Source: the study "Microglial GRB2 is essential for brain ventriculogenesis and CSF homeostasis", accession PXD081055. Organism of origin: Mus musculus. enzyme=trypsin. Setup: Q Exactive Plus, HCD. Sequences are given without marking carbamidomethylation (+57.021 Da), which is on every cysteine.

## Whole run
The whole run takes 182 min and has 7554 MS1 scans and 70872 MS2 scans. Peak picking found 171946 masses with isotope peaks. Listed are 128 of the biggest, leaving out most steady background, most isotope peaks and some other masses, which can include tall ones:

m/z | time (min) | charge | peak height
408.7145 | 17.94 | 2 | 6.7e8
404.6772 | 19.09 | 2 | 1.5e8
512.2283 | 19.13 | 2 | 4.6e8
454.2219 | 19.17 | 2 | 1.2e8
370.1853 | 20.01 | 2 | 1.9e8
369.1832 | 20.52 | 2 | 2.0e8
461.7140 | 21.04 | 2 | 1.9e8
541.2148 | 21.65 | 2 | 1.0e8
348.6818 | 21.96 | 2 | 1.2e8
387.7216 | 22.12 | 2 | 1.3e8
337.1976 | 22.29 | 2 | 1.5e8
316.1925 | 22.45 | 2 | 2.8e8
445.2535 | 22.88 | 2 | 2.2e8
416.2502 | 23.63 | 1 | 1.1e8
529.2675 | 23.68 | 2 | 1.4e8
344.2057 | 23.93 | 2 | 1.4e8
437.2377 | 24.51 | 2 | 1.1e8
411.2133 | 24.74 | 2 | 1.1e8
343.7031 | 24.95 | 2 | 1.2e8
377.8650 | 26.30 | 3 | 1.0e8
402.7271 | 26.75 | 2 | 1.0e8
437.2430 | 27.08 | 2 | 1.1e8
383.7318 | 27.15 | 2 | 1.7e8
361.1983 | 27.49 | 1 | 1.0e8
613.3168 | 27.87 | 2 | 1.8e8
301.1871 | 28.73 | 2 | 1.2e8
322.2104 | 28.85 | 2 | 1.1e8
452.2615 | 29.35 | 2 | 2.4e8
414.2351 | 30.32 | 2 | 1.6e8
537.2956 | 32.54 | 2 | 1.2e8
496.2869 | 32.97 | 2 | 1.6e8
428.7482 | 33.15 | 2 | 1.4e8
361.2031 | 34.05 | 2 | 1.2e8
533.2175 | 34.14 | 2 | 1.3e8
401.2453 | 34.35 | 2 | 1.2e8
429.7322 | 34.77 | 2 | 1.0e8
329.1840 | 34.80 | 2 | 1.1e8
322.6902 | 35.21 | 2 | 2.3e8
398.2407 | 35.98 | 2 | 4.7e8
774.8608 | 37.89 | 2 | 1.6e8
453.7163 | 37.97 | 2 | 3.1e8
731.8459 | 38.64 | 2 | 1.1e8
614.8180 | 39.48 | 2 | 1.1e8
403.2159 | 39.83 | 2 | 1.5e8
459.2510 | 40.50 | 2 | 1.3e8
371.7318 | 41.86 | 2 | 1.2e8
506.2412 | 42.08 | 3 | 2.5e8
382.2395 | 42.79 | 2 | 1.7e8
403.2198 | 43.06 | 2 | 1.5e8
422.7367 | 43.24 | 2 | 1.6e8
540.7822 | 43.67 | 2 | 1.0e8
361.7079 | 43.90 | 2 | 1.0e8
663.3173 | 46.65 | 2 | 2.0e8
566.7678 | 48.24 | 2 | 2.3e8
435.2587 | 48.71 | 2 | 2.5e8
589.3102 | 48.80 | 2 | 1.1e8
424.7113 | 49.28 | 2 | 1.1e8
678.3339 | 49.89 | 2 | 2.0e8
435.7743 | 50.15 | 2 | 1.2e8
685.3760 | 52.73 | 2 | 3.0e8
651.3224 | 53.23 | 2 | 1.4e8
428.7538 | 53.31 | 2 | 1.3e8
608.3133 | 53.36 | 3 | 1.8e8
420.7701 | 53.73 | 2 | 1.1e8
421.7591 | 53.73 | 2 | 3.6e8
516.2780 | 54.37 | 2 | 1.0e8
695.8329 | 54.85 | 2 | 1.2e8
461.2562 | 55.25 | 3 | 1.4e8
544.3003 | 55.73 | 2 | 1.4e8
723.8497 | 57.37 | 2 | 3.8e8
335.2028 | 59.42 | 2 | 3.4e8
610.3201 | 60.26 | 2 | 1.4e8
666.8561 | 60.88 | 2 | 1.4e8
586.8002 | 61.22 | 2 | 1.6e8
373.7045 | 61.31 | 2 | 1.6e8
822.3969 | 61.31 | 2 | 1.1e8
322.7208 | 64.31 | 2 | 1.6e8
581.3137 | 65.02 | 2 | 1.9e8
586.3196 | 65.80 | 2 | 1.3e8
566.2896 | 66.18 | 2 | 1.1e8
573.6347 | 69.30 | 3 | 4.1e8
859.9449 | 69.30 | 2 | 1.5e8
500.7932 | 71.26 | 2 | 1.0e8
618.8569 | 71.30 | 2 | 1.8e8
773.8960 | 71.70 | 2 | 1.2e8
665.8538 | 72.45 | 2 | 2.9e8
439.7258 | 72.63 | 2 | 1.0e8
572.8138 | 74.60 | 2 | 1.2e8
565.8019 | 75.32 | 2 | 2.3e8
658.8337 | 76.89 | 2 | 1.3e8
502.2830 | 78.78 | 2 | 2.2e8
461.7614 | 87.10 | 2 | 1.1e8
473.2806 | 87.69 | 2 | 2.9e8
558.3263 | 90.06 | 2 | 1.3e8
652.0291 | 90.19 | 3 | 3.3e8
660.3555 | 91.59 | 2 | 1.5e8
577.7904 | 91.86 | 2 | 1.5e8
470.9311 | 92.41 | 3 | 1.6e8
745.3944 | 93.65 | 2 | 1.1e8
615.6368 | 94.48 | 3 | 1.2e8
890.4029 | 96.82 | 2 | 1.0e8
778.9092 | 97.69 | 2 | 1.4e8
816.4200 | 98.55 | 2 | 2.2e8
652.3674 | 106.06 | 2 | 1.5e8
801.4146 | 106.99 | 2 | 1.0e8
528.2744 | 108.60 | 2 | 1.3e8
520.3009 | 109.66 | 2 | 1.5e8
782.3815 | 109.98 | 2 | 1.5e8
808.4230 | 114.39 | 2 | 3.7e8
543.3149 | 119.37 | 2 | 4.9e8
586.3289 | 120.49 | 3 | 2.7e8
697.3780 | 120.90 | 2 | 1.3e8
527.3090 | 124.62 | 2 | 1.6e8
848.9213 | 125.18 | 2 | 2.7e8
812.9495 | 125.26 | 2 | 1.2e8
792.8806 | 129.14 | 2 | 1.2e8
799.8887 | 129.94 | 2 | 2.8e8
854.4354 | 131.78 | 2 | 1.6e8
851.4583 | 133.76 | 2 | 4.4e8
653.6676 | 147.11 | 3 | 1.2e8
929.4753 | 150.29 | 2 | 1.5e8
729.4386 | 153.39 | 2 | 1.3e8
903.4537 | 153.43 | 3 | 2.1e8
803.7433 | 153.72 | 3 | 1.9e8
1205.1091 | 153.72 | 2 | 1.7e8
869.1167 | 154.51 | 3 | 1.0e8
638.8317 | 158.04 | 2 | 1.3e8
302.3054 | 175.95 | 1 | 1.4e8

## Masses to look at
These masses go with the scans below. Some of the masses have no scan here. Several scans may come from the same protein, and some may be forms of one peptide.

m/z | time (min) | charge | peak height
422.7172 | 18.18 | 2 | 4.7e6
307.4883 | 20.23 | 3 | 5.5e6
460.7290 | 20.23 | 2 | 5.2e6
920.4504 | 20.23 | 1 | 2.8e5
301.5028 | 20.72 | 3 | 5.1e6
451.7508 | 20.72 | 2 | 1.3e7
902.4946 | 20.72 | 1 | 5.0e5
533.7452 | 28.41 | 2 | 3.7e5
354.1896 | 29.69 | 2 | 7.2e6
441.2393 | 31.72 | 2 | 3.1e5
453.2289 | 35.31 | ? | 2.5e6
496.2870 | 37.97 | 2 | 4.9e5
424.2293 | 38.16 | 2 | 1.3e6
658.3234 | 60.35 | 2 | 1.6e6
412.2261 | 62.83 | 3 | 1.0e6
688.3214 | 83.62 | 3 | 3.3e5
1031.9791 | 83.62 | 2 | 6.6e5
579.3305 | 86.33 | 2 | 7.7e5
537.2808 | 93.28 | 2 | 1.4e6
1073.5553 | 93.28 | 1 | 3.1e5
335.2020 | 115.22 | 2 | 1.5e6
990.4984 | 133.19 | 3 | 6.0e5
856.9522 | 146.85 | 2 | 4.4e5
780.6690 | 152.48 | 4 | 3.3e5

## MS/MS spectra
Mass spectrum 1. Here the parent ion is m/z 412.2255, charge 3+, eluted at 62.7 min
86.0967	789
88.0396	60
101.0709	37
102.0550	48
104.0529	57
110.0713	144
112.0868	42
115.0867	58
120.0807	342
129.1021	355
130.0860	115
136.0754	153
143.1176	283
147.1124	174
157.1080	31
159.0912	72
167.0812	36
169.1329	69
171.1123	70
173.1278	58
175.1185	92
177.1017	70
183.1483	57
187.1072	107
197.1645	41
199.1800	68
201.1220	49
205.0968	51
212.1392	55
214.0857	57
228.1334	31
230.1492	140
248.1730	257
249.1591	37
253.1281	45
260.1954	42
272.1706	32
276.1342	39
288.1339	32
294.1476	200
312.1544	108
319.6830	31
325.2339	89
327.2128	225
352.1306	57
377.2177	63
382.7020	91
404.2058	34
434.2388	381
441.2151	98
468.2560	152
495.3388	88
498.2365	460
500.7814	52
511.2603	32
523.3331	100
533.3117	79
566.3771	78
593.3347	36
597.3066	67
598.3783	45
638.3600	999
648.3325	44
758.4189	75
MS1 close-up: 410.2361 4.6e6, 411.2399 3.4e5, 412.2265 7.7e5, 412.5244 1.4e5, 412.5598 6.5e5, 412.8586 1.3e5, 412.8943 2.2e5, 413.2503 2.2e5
Call: GLRPVDVGFM(+15.99)K
Confidence: 0.99
From: Septin-5 (Septin5, Q9Z2Q6)
Labelled peaks: 86.0967 (imm(L/I)) | 88.0396 (imm(D)) | 104.0529 (imm(M)) | 112.0868 (imm(R-NH3)) | 120.0807 (imm(F)) | 129.1021 (y1-H2O) | 130.0860 (y1-NH3) | 143.1176 (a2) | 147.1124 (y1) | 171.1123 (b2) | 177.1017 (internal GF-CO) | 205.0968 (internal GF) | 230.1492 (y2-CH4SO) | 276.1342 (y2-H2O) | 294.1476 (y2) | 312.1544 (internal PVD) | 319.6830 (b6(2+)) | 327.2128 (b3) | 352.1306 (internal GFM(+15.99)) | 377.2177 (y3-CH4SO) | 434.2388 (y4-CH4SO) | 441.2151 (y3) | 468.2560 (internal RPVD) | 495.3388 (a5) | 498.2365 (y4) | 523.3331 (b5) | 597.3066 (y5) | 638.3600 (b6) | 648.3325 (y6-CH4SO)

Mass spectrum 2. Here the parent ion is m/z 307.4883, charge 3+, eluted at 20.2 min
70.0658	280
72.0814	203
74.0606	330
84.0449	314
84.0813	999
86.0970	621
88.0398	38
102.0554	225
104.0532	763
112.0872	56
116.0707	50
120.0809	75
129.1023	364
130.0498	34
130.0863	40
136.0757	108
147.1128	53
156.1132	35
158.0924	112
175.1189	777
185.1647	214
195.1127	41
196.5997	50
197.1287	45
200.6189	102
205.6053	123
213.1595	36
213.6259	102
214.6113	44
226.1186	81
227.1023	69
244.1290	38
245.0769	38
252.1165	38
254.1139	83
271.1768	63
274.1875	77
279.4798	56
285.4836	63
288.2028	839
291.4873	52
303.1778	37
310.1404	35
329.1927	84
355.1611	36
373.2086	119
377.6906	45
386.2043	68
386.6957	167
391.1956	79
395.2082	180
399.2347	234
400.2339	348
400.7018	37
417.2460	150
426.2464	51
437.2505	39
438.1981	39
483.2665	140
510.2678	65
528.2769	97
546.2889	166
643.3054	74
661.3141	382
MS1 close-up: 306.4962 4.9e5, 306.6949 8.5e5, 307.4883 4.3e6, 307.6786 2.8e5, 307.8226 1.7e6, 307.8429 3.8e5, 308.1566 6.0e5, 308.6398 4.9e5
Call: MKDEELR
Confidence: 0.99
From: Septin-5 (Septin5, Q9Z2Q6)
Labelled peaks: 84.0449 (imm(E-H2O)) | 84.0813 (imm(K-NH3)) | 86.0970 (imm(L/I)) | 88.0398 (imm(D)) | 102.0554 (imm(E)) | 104.0532 (imm(M)) | 112.0872 (imm(R-NH3)) | 158.0924 (y1-NH3) | 175.1189 (y1) | 244.1290 (internal KD) | 245.0769 (internal DE) | 271.1768 (y2-NH3) | 288.2028 (y2) | 386.2043 (y6-H2O(2+)) | 386.6957 (y6-NH3(2+)) | 395.2082 (y6(2+)) | 399.2347 (y3-H2O) | 417.2460 (y3) | 528.2769 (y4-H2O) | 546.2889 (y4) | 643.3054 (y5-H2O) | 661.3141 (y5)

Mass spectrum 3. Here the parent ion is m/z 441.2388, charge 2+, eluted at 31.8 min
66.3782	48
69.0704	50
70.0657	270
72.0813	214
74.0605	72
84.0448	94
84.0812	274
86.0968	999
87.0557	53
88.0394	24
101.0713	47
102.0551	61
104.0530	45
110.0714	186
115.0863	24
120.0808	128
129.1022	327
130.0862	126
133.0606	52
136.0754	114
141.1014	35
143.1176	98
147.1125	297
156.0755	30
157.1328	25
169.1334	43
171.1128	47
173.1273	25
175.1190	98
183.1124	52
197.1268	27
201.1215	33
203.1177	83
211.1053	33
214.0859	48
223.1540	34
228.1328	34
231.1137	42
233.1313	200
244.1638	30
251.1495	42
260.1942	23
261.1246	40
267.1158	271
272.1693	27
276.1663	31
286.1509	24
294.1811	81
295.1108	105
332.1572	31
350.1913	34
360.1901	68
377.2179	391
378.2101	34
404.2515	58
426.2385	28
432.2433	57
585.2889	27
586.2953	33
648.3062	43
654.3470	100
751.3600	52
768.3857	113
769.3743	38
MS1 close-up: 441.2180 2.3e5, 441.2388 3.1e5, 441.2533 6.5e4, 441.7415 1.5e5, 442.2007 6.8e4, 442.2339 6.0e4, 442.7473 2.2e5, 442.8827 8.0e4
Call: INSYSGIK
Confidence: 0.99
From: FERRY endosomal RAB5 effector complex subunit 3 (Ferry3, Q91YN0)
Labelled peaks: 84.0812 (imm(K-NH3)) | 86.0968 (imm(L/I)) | 87.0557 (imm(N)) | 129.1022 (y1-H2O) | 130.0862 (y1-NH3) | 136.0754 (imm(Y)) | 147.1125 (y1) | 211.1053 (b2-NH3) | 228.1328 (b2) | 260.1942 (y2) | 404.2515 (y4) | 432.2433 (parent-H2O(2+)) | 654.3470 (y6) | 751.3600 (y7-NH3) | 768.3857 (y7)

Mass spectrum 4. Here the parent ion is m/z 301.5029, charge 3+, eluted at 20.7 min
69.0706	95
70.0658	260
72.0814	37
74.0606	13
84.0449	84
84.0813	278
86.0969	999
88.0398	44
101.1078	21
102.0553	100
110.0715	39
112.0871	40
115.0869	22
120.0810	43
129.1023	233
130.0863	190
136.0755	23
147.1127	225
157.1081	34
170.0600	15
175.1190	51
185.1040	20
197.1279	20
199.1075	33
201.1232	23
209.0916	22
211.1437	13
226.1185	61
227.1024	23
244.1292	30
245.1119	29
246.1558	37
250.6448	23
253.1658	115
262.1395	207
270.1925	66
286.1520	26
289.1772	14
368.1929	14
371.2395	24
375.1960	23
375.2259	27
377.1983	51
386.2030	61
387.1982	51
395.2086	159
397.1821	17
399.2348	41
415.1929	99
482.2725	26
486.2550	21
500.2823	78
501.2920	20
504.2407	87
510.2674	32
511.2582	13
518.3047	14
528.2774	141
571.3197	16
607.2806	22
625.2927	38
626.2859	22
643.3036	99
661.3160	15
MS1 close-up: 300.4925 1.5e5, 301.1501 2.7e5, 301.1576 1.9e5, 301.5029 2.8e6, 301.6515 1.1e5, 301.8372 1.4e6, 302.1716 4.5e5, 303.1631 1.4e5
Call: IREEIDK
Confidence: 0.99
From: Septin-5 (Septin5, Q9Z2Q6)
Labelled peaks: 74.0606 (y1(2+)) | 84.0449 (imm(E-H2O)) | 84.0813 (imm(K-NH3)) | 86.0969 (imm(L/I)) | 88.0398 (imm(D)) | 101.1078 (imm(K)) | 102.0553 (imm(E)) | 112.0871 (imm(R-NH3)) | 129.1023 (y1-H2O) | 130.0863 (y1-NH3) | 147.1127 (y1) | 244.1292 (y2-H2O) | 245.1119 (y2-NH3) | 253.1658 (b2-NH3) | 262.1395 (y2) | 270.1925 (b2) | 286.1520 (internal RE) | 371.2395 (a3) | 375.2259 (y3) | 386.2030 (y6-H2O(2+)) | 395.2086 (y6(2+)) | 397.1821 (internal REE-H2O) | 399.2348 (b3) | 415.1929 (internal REE) | 486.2550 (y4-H2O) | 500.2823 (a4) | 510.2674 (b4-H2O) | 528.2774 (b4)

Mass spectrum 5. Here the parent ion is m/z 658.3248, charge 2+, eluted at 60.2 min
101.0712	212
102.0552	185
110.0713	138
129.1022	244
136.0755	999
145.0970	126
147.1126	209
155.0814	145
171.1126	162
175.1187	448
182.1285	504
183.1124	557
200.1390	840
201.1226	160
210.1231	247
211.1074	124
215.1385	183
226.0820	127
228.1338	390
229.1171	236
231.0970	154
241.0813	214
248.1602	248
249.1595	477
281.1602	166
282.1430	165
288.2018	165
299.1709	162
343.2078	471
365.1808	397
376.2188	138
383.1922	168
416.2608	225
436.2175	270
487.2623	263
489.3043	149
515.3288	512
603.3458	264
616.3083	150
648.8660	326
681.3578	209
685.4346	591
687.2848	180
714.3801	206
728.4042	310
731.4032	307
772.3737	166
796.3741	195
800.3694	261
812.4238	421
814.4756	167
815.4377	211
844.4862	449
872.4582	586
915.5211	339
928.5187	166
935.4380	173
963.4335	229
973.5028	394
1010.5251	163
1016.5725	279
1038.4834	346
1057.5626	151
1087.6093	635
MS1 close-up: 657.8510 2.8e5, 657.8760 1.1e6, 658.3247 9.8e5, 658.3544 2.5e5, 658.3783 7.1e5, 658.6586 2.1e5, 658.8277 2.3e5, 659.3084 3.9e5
Call: EEENEGIVQLR
Confidence: 0.90
From: Cullin-5 (Cul5, Q9D5V5)
Labelled peaks: 101.0712 (imm(Q)) | 102.0552 (a1) | 175.1187 (y1) | 231.0970 (a2) | 241.0813 (b2-H2O) | 288.2018 (y2) | 416.2608 (y3) | 515.3288 (y4) | 685.4346 (y6) | 814.4756 (y7) | 928.5187 (y8) | 1057.5626 (y9)
Probable co-eluting peptide: QVATALQNLQTK (2+, m/z 657.88): 147.1126 (y1) | 228.1338 (b2) | 248.1602 (y2) | 299.1709 (b3) | 376.2188 (y3) | 489.3043 (y4) | 603.3458 (y5) | 731.4032 (y6) | 844.4862 (y7) | 915.5211 (y8) | 1016.5725 (y9) | 1087.6093 (y10)

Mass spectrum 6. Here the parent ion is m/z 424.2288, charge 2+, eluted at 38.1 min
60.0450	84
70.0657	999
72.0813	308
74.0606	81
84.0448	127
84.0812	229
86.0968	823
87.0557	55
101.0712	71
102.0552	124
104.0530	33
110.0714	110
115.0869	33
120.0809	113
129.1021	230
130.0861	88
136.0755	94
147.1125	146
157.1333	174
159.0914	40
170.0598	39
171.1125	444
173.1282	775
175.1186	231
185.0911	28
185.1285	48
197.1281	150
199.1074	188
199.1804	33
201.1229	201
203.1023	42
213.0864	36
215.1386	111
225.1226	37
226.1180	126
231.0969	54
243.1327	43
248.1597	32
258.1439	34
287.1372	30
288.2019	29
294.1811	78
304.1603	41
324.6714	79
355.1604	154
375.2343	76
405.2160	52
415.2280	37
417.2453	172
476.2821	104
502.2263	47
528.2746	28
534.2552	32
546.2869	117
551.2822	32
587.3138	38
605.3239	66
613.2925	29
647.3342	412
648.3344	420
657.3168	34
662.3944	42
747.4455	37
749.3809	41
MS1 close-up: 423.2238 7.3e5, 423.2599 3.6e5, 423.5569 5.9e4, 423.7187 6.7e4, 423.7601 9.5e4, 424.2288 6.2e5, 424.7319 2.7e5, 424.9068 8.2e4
Call: SLTEIER
Confidence: 0.98
From: Huntingtin-interacting protein 1 (Hip1, Q8VD75)
Labelled peaks: 60.0450 (a1) | 74.0606 (imm(T)) | 84.0448 (imm(E-H2O)) | 86.0968 (imm(L/I)) | 102.0552 (imm(E)) | 173.1282 (a2) | 175.1186 (y1) | 201.1229 (b2) | 287.1372 (y2-NH3) | 304.1603 (y2) | 415.2280 (parent-H2O(2+)) | 417.2453 (y3) | 528.2746 (y4-H2O) | 546.2869 (y4) | 647.3342 (y5)

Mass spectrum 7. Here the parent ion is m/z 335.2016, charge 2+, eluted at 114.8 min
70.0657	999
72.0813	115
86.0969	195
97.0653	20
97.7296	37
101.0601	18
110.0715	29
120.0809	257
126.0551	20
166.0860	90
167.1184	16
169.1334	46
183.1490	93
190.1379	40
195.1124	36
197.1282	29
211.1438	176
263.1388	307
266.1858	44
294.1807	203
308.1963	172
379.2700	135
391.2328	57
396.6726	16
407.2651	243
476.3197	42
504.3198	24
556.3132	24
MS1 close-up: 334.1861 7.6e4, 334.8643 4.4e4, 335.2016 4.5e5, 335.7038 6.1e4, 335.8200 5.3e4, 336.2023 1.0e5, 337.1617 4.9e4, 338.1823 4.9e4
Call: no peptide assigned

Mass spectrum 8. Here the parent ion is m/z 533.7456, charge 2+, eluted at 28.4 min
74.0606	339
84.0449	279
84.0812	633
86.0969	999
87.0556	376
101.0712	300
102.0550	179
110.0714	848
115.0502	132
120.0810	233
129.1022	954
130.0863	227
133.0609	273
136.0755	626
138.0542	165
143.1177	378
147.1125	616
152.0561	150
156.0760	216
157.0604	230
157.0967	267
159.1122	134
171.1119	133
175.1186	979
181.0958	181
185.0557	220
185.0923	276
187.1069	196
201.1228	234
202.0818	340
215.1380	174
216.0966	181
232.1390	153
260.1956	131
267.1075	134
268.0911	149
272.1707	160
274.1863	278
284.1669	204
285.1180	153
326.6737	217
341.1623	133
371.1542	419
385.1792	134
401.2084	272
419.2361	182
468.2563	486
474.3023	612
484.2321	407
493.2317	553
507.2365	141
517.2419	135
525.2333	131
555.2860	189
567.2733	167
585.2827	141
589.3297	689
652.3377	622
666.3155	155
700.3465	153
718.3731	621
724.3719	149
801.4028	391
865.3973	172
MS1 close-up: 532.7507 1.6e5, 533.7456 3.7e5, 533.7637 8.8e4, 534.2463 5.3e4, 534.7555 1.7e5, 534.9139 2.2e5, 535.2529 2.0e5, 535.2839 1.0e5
Call: SNM(+15.99)EDSIVR
Confidence: 0.99
From: Cullin-5 (Cul5, Q9D5V5)
Labelled peaks: 84.0449 (imm(E-H2O)) | 86.0969 (imm(L/I)) | 87.0556 (imm(N)) | 102.0550 (imm(E)) | 175.1186 (y1) | 185.0557 (b2-NH3) | 202.0818 (b2) | 274.1863 (y2) | 285.1180 (b3-CH4SO) | 474.3023 (y4) | 525.2333 (parent-NH3(2+)) | 589.3297 (y5) | 718.3731 (y6) | 801.4028 (y7-CH4SO)

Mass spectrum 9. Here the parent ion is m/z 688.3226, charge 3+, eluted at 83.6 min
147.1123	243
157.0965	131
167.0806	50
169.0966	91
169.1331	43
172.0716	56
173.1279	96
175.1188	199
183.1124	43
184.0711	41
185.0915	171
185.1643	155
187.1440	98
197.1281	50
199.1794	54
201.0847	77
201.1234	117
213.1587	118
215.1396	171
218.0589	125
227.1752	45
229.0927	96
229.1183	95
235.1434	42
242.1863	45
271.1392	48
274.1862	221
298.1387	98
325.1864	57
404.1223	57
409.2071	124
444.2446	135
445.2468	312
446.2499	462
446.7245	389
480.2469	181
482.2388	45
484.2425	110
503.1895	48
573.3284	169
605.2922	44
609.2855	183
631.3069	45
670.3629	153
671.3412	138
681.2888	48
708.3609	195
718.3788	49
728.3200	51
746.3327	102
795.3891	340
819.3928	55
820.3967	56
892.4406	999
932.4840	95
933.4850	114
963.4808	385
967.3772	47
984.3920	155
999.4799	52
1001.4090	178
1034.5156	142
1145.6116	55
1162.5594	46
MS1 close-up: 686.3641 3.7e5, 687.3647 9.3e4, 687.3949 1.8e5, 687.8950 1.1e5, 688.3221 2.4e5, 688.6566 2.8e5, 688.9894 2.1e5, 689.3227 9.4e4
Call: GCGEVNGVNGGVAPSVEAFDK
Confidence: 0.99
From: Adenylyl cyclase-associated protein 2 (Cap2, Q9CYT6)
Labelled peaks: 147.1123 (y1) | 157.0965 (internal GV) | 167.0806 (internal PS-H2O) | 169.0966 (internal AP) | 172.0716 (internal NG) | 185.0915 (internal PS) | 201.0847 (internal EA) | 201.1234 (internal EV-CO) | 218.0589 (b2) | 229.0927 (internal NGG) | 229.1183 (internal EV) | 271.1392 (internal VNG) | 325.1864 (internal GVAP) | 404.1223 (b4) | 409.2071 (y3) | 446.7245 (y8(2+)) | 480.2469 (y4) | 482.2388 (y9(2+)) | 484.2425 (internal PSVEA) | 503.1895 (b5) | 609.2855 (y5) | 631.3069 (internal PSVEAF) | 708.3609 (y6) | 795.3891 (y7) | 892.4406 (y8) | 963.4808 (y9) | 984.3920 (b11-NH3) | 1001.4090 (b11)

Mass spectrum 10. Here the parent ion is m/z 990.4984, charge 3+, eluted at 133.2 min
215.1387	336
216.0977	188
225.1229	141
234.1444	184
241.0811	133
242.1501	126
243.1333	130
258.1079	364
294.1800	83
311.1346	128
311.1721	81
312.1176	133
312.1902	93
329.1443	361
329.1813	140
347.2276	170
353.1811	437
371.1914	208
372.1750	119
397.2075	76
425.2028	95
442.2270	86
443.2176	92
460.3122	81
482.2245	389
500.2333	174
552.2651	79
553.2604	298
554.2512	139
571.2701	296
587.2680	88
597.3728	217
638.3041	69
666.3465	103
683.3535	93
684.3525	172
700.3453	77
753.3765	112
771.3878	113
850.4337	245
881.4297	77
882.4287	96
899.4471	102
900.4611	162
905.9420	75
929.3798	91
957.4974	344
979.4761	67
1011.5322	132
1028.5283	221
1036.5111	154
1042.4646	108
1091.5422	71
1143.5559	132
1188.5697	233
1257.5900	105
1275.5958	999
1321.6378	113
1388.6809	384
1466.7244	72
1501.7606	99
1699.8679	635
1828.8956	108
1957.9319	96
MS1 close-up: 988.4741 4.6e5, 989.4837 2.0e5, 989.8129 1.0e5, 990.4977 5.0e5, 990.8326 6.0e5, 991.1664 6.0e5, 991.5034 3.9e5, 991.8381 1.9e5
Call: EIQEALSQLEEPTLISCAGSTDHLLSK
Confidence: 0.99
From: Huntingtin-interacting protein 1 (Hip1, Q8VD75)
Labelled peaks: 215.1387 (a2) | 216.0977 (internal SQ) | 225.1229 (b2-H2O) | 234.1444 (y2) | 242.1501 (internal IQ) | 243.1333 (b2) | 258.1079 (internal QE) | 294.1800 (internal PTL-H2O) | 311.1346 (internal QEA-H2O) | 311.1721 (internal LSQ-H2O) | 312.1902 (internal PTL) | 329.1443 (internal QEA) | 329.1813 (internal LSQ) | 347.2276 (y3) | 353.1811 (b3-H2O) | 371.1914 (b3) | 372.1750 (internal LEE) | 442.2270 (y8-NH3(2+)) | 460.3122 (y4) | 482.2245 (b4-H2O) | 500.2333 (b4) | 553.2604 (b5-H2O) | 554.2512 (b5-NH3) | 571.2701 (b5) | 597.3728 (y5) | 638.3041 (y12(2+)) | 666.3465 (b6-H2O) | 684.3525 (b6) | 753.3765 (b7-H2O) | 771.3878 (b7) | 850.4337 (y16(2+)) | 881.4297 (b8-H2O) | 899.4471 (b8) | 905.9420 (y17-H2O(2+)) | 957.4974 (y9) | 979.4761 (y18(2+)) | 1028.5283 (y10) | 1091.5422 (y20-NH3(2+)) | 1143.5559 (y21(2+)) | 1188.5697 (y11) | 1257.5900 (y12-H2O) | 1275.5958 (y12) | 1388.6809 (y13) | 1501.7606 (y14) | 1699.8679 (y16) | 1828.8956 (y17) | 1957.9319 (y18)

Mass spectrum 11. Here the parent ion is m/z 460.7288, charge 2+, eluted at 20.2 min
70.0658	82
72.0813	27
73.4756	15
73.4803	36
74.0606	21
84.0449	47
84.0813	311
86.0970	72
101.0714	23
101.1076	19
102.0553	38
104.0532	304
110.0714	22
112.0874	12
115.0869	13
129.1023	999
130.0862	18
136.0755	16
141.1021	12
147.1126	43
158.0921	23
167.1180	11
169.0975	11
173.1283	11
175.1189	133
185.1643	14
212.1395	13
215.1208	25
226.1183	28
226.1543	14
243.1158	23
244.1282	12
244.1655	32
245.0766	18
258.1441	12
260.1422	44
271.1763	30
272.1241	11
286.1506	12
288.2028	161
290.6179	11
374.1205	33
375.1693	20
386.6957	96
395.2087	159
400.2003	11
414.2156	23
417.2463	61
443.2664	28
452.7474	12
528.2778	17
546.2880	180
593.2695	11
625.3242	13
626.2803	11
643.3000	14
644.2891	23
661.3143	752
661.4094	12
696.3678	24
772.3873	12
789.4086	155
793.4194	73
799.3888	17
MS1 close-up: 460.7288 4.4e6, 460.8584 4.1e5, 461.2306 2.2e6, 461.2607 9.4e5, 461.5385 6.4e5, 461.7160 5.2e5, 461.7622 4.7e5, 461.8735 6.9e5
The same neutral mass as scan 2, in a different charge state and at about the same time. Recurring here: scan 2's y1, y2, y3, y4, y5 and y6(2+).
Call: MKDEELR
Confidence: 0.99
From: Septin-5 (Septin5, Q9Z2Q6)
Labelled peaks: 84.0449 (imm(E-H2O)) | 84.0813 (imm(K-NH3)) | 86.0970 (imm(L/I)) | 101.1076 (imm(K)) | 102.0553 (imm(E)) | 104.0532 (imm(M)) | 112.0874 (imm(R-NH3)) | 158.0921 (y1-NH3) | 175.1189 (y1) | 243.1158 (b2-NH3) | 244.1282 (internal KD) | 245.0766 (internal DE) | 260.1422 (b2) | 271.1763 (y2-NH3) | 288.2028 (y2) | 374.1205 (internal DEE) | 375.1693 (b3) | 386.6957 (y6-NH3(2+)) | 395.2087 (y6(2+)) | 417.2463 (y3) | 528.2778 (y4-H2O) | 546.2880 (y4) | 643.3000 (y5-H2O) | 644.2891 (y5-NH3) | 661.3143 (y5) | 772.3873 (y6-NH3) | 789.4086 (y6)

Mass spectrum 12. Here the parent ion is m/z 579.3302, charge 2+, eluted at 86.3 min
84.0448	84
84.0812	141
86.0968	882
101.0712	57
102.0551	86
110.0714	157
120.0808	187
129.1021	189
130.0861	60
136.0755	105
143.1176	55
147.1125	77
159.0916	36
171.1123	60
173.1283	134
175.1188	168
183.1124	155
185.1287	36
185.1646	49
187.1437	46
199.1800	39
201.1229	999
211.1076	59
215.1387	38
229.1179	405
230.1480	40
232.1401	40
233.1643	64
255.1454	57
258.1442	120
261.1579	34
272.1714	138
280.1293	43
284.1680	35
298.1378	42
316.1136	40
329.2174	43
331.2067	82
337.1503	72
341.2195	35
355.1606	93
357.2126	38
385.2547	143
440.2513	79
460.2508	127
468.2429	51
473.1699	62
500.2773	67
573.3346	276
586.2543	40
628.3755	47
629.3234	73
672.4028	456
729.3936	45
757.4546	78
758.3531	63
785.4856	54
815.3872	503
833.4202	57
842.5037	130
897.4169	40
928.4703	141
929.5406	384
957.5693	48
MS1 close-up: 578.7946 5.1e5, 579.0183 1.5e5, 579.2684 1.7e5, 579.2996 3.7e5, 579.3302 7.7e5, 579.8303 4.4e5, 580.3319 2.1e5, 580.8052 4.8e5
Call: EVSGIVLEVGR
Confidence: 0.99
From: Quinone oxidoreductase-like protein 1 (Cryzl1, Q921W4)
Labelled peaks: 84.0448 (imm(E-H2O)) | 86.0968 (imm(L/I)) | 102.0551 (a1) | 143.1176 (internal GI-CO) | 171.1123 (internal GI) | 175.1188 (y1) | 201.1229 (a2) | 211.1076 (b2-H2O) | 229.1179 (b2) | 232.1401 (y2) | 258.1442 (internal SGI) | 298.1378 (b3-H2O) | 331.2067 (y3) | 355.1606 (b4-H2O) | 357.2126 (internal VSGI) | 460.2508 (y4) | 468.2429 (b5-H2O) | 573.3346 (y5) | 672.4028 (y6) | 785.4856 (y7) | 842.5037 (y8) | 929.5406 (y9)

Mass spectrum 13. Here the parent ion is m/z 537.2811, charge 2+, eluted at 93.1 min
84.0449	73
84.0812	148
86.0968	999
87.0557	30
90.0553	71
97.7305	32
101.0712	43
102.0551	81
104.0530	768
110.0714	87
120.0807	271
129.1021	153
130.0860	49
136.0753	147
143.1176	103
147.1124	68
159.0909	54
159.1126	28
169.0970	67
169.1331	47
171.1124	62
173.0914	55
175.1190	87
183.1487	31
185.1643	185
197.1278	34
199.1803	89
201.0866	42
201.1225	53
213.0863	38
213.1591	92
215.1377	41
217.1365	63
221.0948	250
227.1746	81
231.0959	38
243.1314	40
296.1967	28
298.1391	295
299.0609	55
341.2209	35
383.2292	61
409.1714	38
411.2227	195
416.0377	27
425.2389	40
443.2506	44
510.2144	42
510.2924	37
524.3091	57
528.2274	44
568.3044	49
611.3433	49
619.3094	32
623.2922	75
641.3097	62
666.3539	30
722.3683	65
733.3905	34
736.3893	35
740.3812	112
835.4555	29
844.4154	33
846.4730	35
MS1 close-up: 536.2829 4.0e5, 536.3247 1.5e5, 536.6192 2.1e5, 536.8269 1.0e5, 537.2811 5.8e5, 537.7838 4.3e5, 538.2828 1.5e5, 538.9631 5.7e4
Call: LVTEPAEIMA
Confidence: 0.99
From: Adenylyl cyclase-associated protein 2 (Cap2, Q9CYT6)
Labelled peaks: 84.0449 (imm(E-H2O)) | 86.0968 (imm(L/I)) | 90.0553 (y1) | 102.0551 (imm(E)) | 104.0530 (imm(M)) | 169.0970 (internal PA) | 173.0914 (internal AE-CO) | 185.1643 (a2) | 201.0866 (internal AE) | 201.1225 (internal VT) | 213.0863 (internal TE-H2O) | 213.1591 (b2) | 215.1377 (internal EI-CO) | 221.0948 (y2) | 231.0959 (internal TE) | 243.1314 (internal EI) | 296.1967 (b3-H2O) | 298.1391 (internal EPA) | 411.2227 (internal PAEI) | 425.2389 (b4-H2O) | 443.2506 (b4) | 611.3433 (b6) | 722.3683 (b7-H2O) | 740.3812 (b7) | 835.4555 (b8-H2O)

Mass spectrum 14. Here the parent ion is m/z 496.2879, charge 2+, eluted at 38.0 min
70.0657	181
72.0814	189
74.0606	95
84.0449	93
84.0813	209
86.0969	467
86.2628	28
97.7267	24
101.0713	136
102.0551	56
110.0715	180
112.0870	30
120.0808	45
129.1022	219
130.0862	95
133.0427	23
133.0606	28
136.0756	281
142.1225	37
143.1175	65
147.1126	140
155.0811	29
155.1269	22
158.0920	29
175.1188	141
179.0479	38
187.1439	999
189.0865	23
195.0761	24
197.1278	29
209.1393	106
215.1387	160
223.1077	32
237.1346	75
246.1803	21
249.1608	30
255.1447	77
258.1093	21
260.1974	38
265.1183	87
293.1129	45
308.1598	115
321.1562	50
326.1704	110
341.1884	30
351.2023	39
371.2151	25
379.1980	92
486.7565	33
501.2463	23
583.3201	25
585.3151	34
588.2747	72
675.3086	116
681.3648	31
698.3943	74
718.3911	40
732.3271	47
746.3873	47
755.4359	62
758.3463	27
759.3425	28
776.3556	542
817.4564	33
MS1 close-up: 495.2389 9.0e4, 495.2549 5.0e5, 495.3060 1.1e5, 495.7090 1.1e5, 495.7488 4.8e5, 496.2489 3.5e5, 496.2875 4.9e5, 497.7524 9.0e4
Call: TVRPYTVR
Confidence: 0.45
From: Protocadherin-8 (Pcdh8, Q7TSK3), if the peptide is right
Labelled peaks: 70.0657 (imm(P)) | 72.0814 (imm(V)) | 74.0606 (a1) | 112.0870 (imm(R-NH3)) | 136.0756 (imm(Y)) | 158.0920 (y1-NH3) | 175.1188 (y1) | 718.3911 (b6) | 817.4564 (b7)
Probable co-eluting peptide: TITSSYYR (2+, m/z 495.75): 215.1387 (b2) | 501.2463 (y3) | 588.2747 (y4) | 675.3086 (y5) | 776.3556 (y6)

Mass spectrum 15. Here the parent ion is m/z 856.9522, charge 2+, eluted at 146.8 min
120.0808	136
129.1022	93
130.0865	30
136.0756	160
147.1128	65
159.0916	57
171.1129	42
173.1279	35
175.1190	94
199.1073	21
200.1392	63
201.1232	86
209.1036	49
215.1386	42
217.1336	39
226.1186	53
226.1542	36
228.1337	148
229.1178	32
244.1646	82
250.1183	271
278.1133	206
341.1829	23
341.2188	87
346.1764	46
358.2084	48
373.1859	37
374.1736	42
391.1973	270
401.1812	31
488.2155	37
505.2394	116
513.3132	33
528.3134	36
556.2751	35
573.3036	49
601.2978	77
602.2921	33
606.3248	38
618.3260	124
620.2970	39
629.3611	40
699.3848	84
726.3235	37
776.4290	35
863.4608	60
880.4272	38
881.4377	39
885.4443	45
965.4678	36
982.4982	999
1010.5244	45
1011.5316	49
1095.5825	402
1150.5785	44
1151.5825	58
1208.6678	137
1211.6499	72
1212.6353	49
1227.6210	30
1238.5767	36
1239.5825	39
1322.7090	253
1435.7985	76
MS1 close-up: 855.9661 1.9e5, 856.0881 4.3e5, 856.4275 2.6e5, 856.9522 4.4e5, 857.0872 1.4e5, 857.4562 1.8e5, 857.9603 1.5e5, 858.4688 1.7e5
Call: NYLNILPGEFYITR
Confidence: 0.99
From: FERRY endosomal RAB5 effector complex subunit 3 (Ferry3, Q91YN0)
Labelled peaks: 120.0808 (imm(F)) | 136.0756 (imm(Y)) | 175.1190 (y1) | 200.1392 (internal LN-CO) | 215.1386 (internal IT) | 228.1337 (internal LN) | 250.1183 (a2) | 278.1133 (b2) | 341.2188 (internal LNI) | 373.1859 (b3-H2O) | 374.1736 (b3-NH3) | 391.1973 (b3) | 488.2155 (b4-NH3) | 505.2394 (b4) | 601.2978 (b5-NH3) | 618.3260 (b5) | 699.3848 (y5) | 885.4443 (y7) | 965.4678 (y8-NH3) | 982.4982 (y8) | 1095.5825 (y9) | 1208.6678 (y10) | 1322.7090 (y11) | 1435.7985 (y12)
Probable co-eluting peptide: TPGTWSHITEQIGM(+15.99)FSFTGLNPK (3+, m/z 855.75): 147.1128 (y1) | 199.1073 (b2) | 244.1646 (y2) | 358.2084 (y3) | 528.3134 (y5) | 629.3611 (y6) | 776.4290 (y7) | 863.4608 (y8) | 880.4272 (b8) | 1010.5244 (y9) | 1238.5767 (b11)

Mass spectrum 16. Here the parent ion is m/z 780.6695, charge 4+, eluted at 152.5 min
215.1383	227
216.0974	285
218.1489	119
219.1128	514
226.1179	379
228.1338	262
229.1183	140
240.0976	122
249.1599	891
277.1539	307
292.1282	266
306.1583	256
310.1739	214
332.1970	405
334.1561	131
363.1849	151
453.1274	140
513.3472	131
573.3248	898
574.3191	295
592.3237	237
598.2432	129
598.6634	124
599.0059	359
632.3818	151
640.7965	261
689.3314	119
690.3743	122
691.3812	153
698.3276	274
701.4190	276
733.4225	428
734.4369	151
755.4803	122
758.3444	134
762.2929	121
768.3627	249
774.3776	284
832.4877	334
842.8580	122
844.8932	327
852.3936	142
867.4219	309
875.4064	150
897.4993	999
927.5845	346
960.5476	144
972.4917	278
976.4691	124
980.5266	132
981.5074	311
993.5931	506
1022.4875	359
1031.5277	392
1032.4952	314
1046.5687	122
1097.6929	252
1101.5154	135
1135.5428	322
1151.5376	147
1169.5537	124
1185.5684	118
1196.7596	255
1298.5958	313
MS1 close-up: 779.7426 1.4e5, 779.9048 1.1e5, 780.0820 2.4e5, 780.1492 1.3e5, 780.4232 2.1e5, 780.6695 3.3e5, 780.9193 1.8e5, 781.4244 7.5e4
Call: AFLLM(+15.99)VSQYQQPQENEVAVLLKPISEK at M+1
Confidence: 0.90
From: Adenylyl cyclase-associated protein 2 (Cap2, Q9CYT6)
Labelled peaks: 219.1128 (b2) | 332.1970 (b3) | 363.1849 (y3) | 573.3248 (y5) | 592.3237 (b5) | 598.2432 (internal PQENE) | 598.6634 (y16(3+)) | 691.3812 (b6) | 701.4190 (y6) | 897.4993 (y16(2+)) | 927.5845 (y8) | 1097.6929 (y10) | 1196.7596 (y11)

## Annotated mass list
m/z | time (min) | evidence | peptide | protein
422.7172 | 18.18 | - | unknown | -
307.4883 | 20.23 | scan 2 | MKDEELR | Septin5
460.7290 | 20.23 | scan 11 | MKDEELR | Septin5
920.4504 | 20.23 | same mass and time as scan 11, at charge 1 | MKDEELR | Septin5
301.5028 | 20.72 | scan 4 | IREEIDK | Septin5
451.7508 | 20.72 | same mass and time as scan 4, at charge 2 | IREEIDK | Septin5
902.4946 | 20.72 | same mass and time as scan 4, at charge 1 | IREEIDK | Septin5
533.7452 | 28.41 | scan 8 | SNM(+15.99)EDSIVR | Cul5
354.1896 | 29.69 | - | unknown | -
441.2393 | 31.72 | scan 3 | INSYSGIK | Ferry3
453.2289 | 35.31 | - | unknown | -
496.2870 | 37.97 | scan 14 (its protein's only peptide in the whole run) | TVRPYTVR (only a guess) | Pcdh8, if the peptide is right (rests on one peptide)
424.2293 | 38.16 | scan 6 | SLTEIER | Hip1
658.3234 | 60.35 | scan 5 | EEENEGIVQLR | Cul5
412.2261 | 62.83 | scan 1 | GLRPVDVGFM(+15.99)K | Septin5
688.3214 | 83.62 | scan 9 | GCGEVNGVNGGVAPSVEAFDK | Cap2
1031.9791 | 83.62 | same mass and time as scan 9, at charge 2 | GCGEVNGVNGGVAPSVEAFDK | Cap2
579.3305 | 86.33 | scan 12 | EVSGIVLEVGR | Cryzl1
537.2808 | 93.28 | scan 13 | LVTEPAEIMA | Cap2
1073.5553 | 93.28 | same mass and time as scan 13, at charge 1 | LVTEPAEIMA | Cap2
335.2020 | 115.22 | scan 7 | unknown | -
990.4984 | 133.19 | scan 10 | EIQEALSQLEEPTLISCAGSTDHLLSK | Hip1
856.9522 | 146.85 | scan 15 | NYLNILPGEFYITR | Ferry3
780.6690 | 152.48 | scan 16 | AFLLM(+15.99)VSQYQQPQENEVAVLLKPISEK at M+1 | Cap2

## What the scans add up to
- Scans 1, 2, 4 and 11: 3 peptides of Septin-5 (Septin5, Q9Z2Q6). These scans cover residues 166-176, 206-212 and 347-353 of its 369 residues.
- Scans 3 and 15: 2 peptides of FERRY endosomal RAB5 effector complex subunit 3 (Ferry3, Q91YN0). These scans cover residues 336-343 and 406-419 of its 552 residues.
- Scans 5 and 8: 2 peptides of Cullin-5 (Cul5, Q9D5V5). These scans cover residues 128-136 and 701-711 of its 780 residues.
- Scans 6 and 10: 2 peptides of Huntingtin-interacting protein 1 (Hip1, Q8VD75). These scans cover residues 453-459 and 626-652 of its 1029 residues.
- Scans 9, 13 and 16: 3 peptides of Adenylyl cyclase-associated protein 2 (Cap2, Q9CYT6). These scans cover residues 31-51, 87-113 and 467-476 of its 476 residues.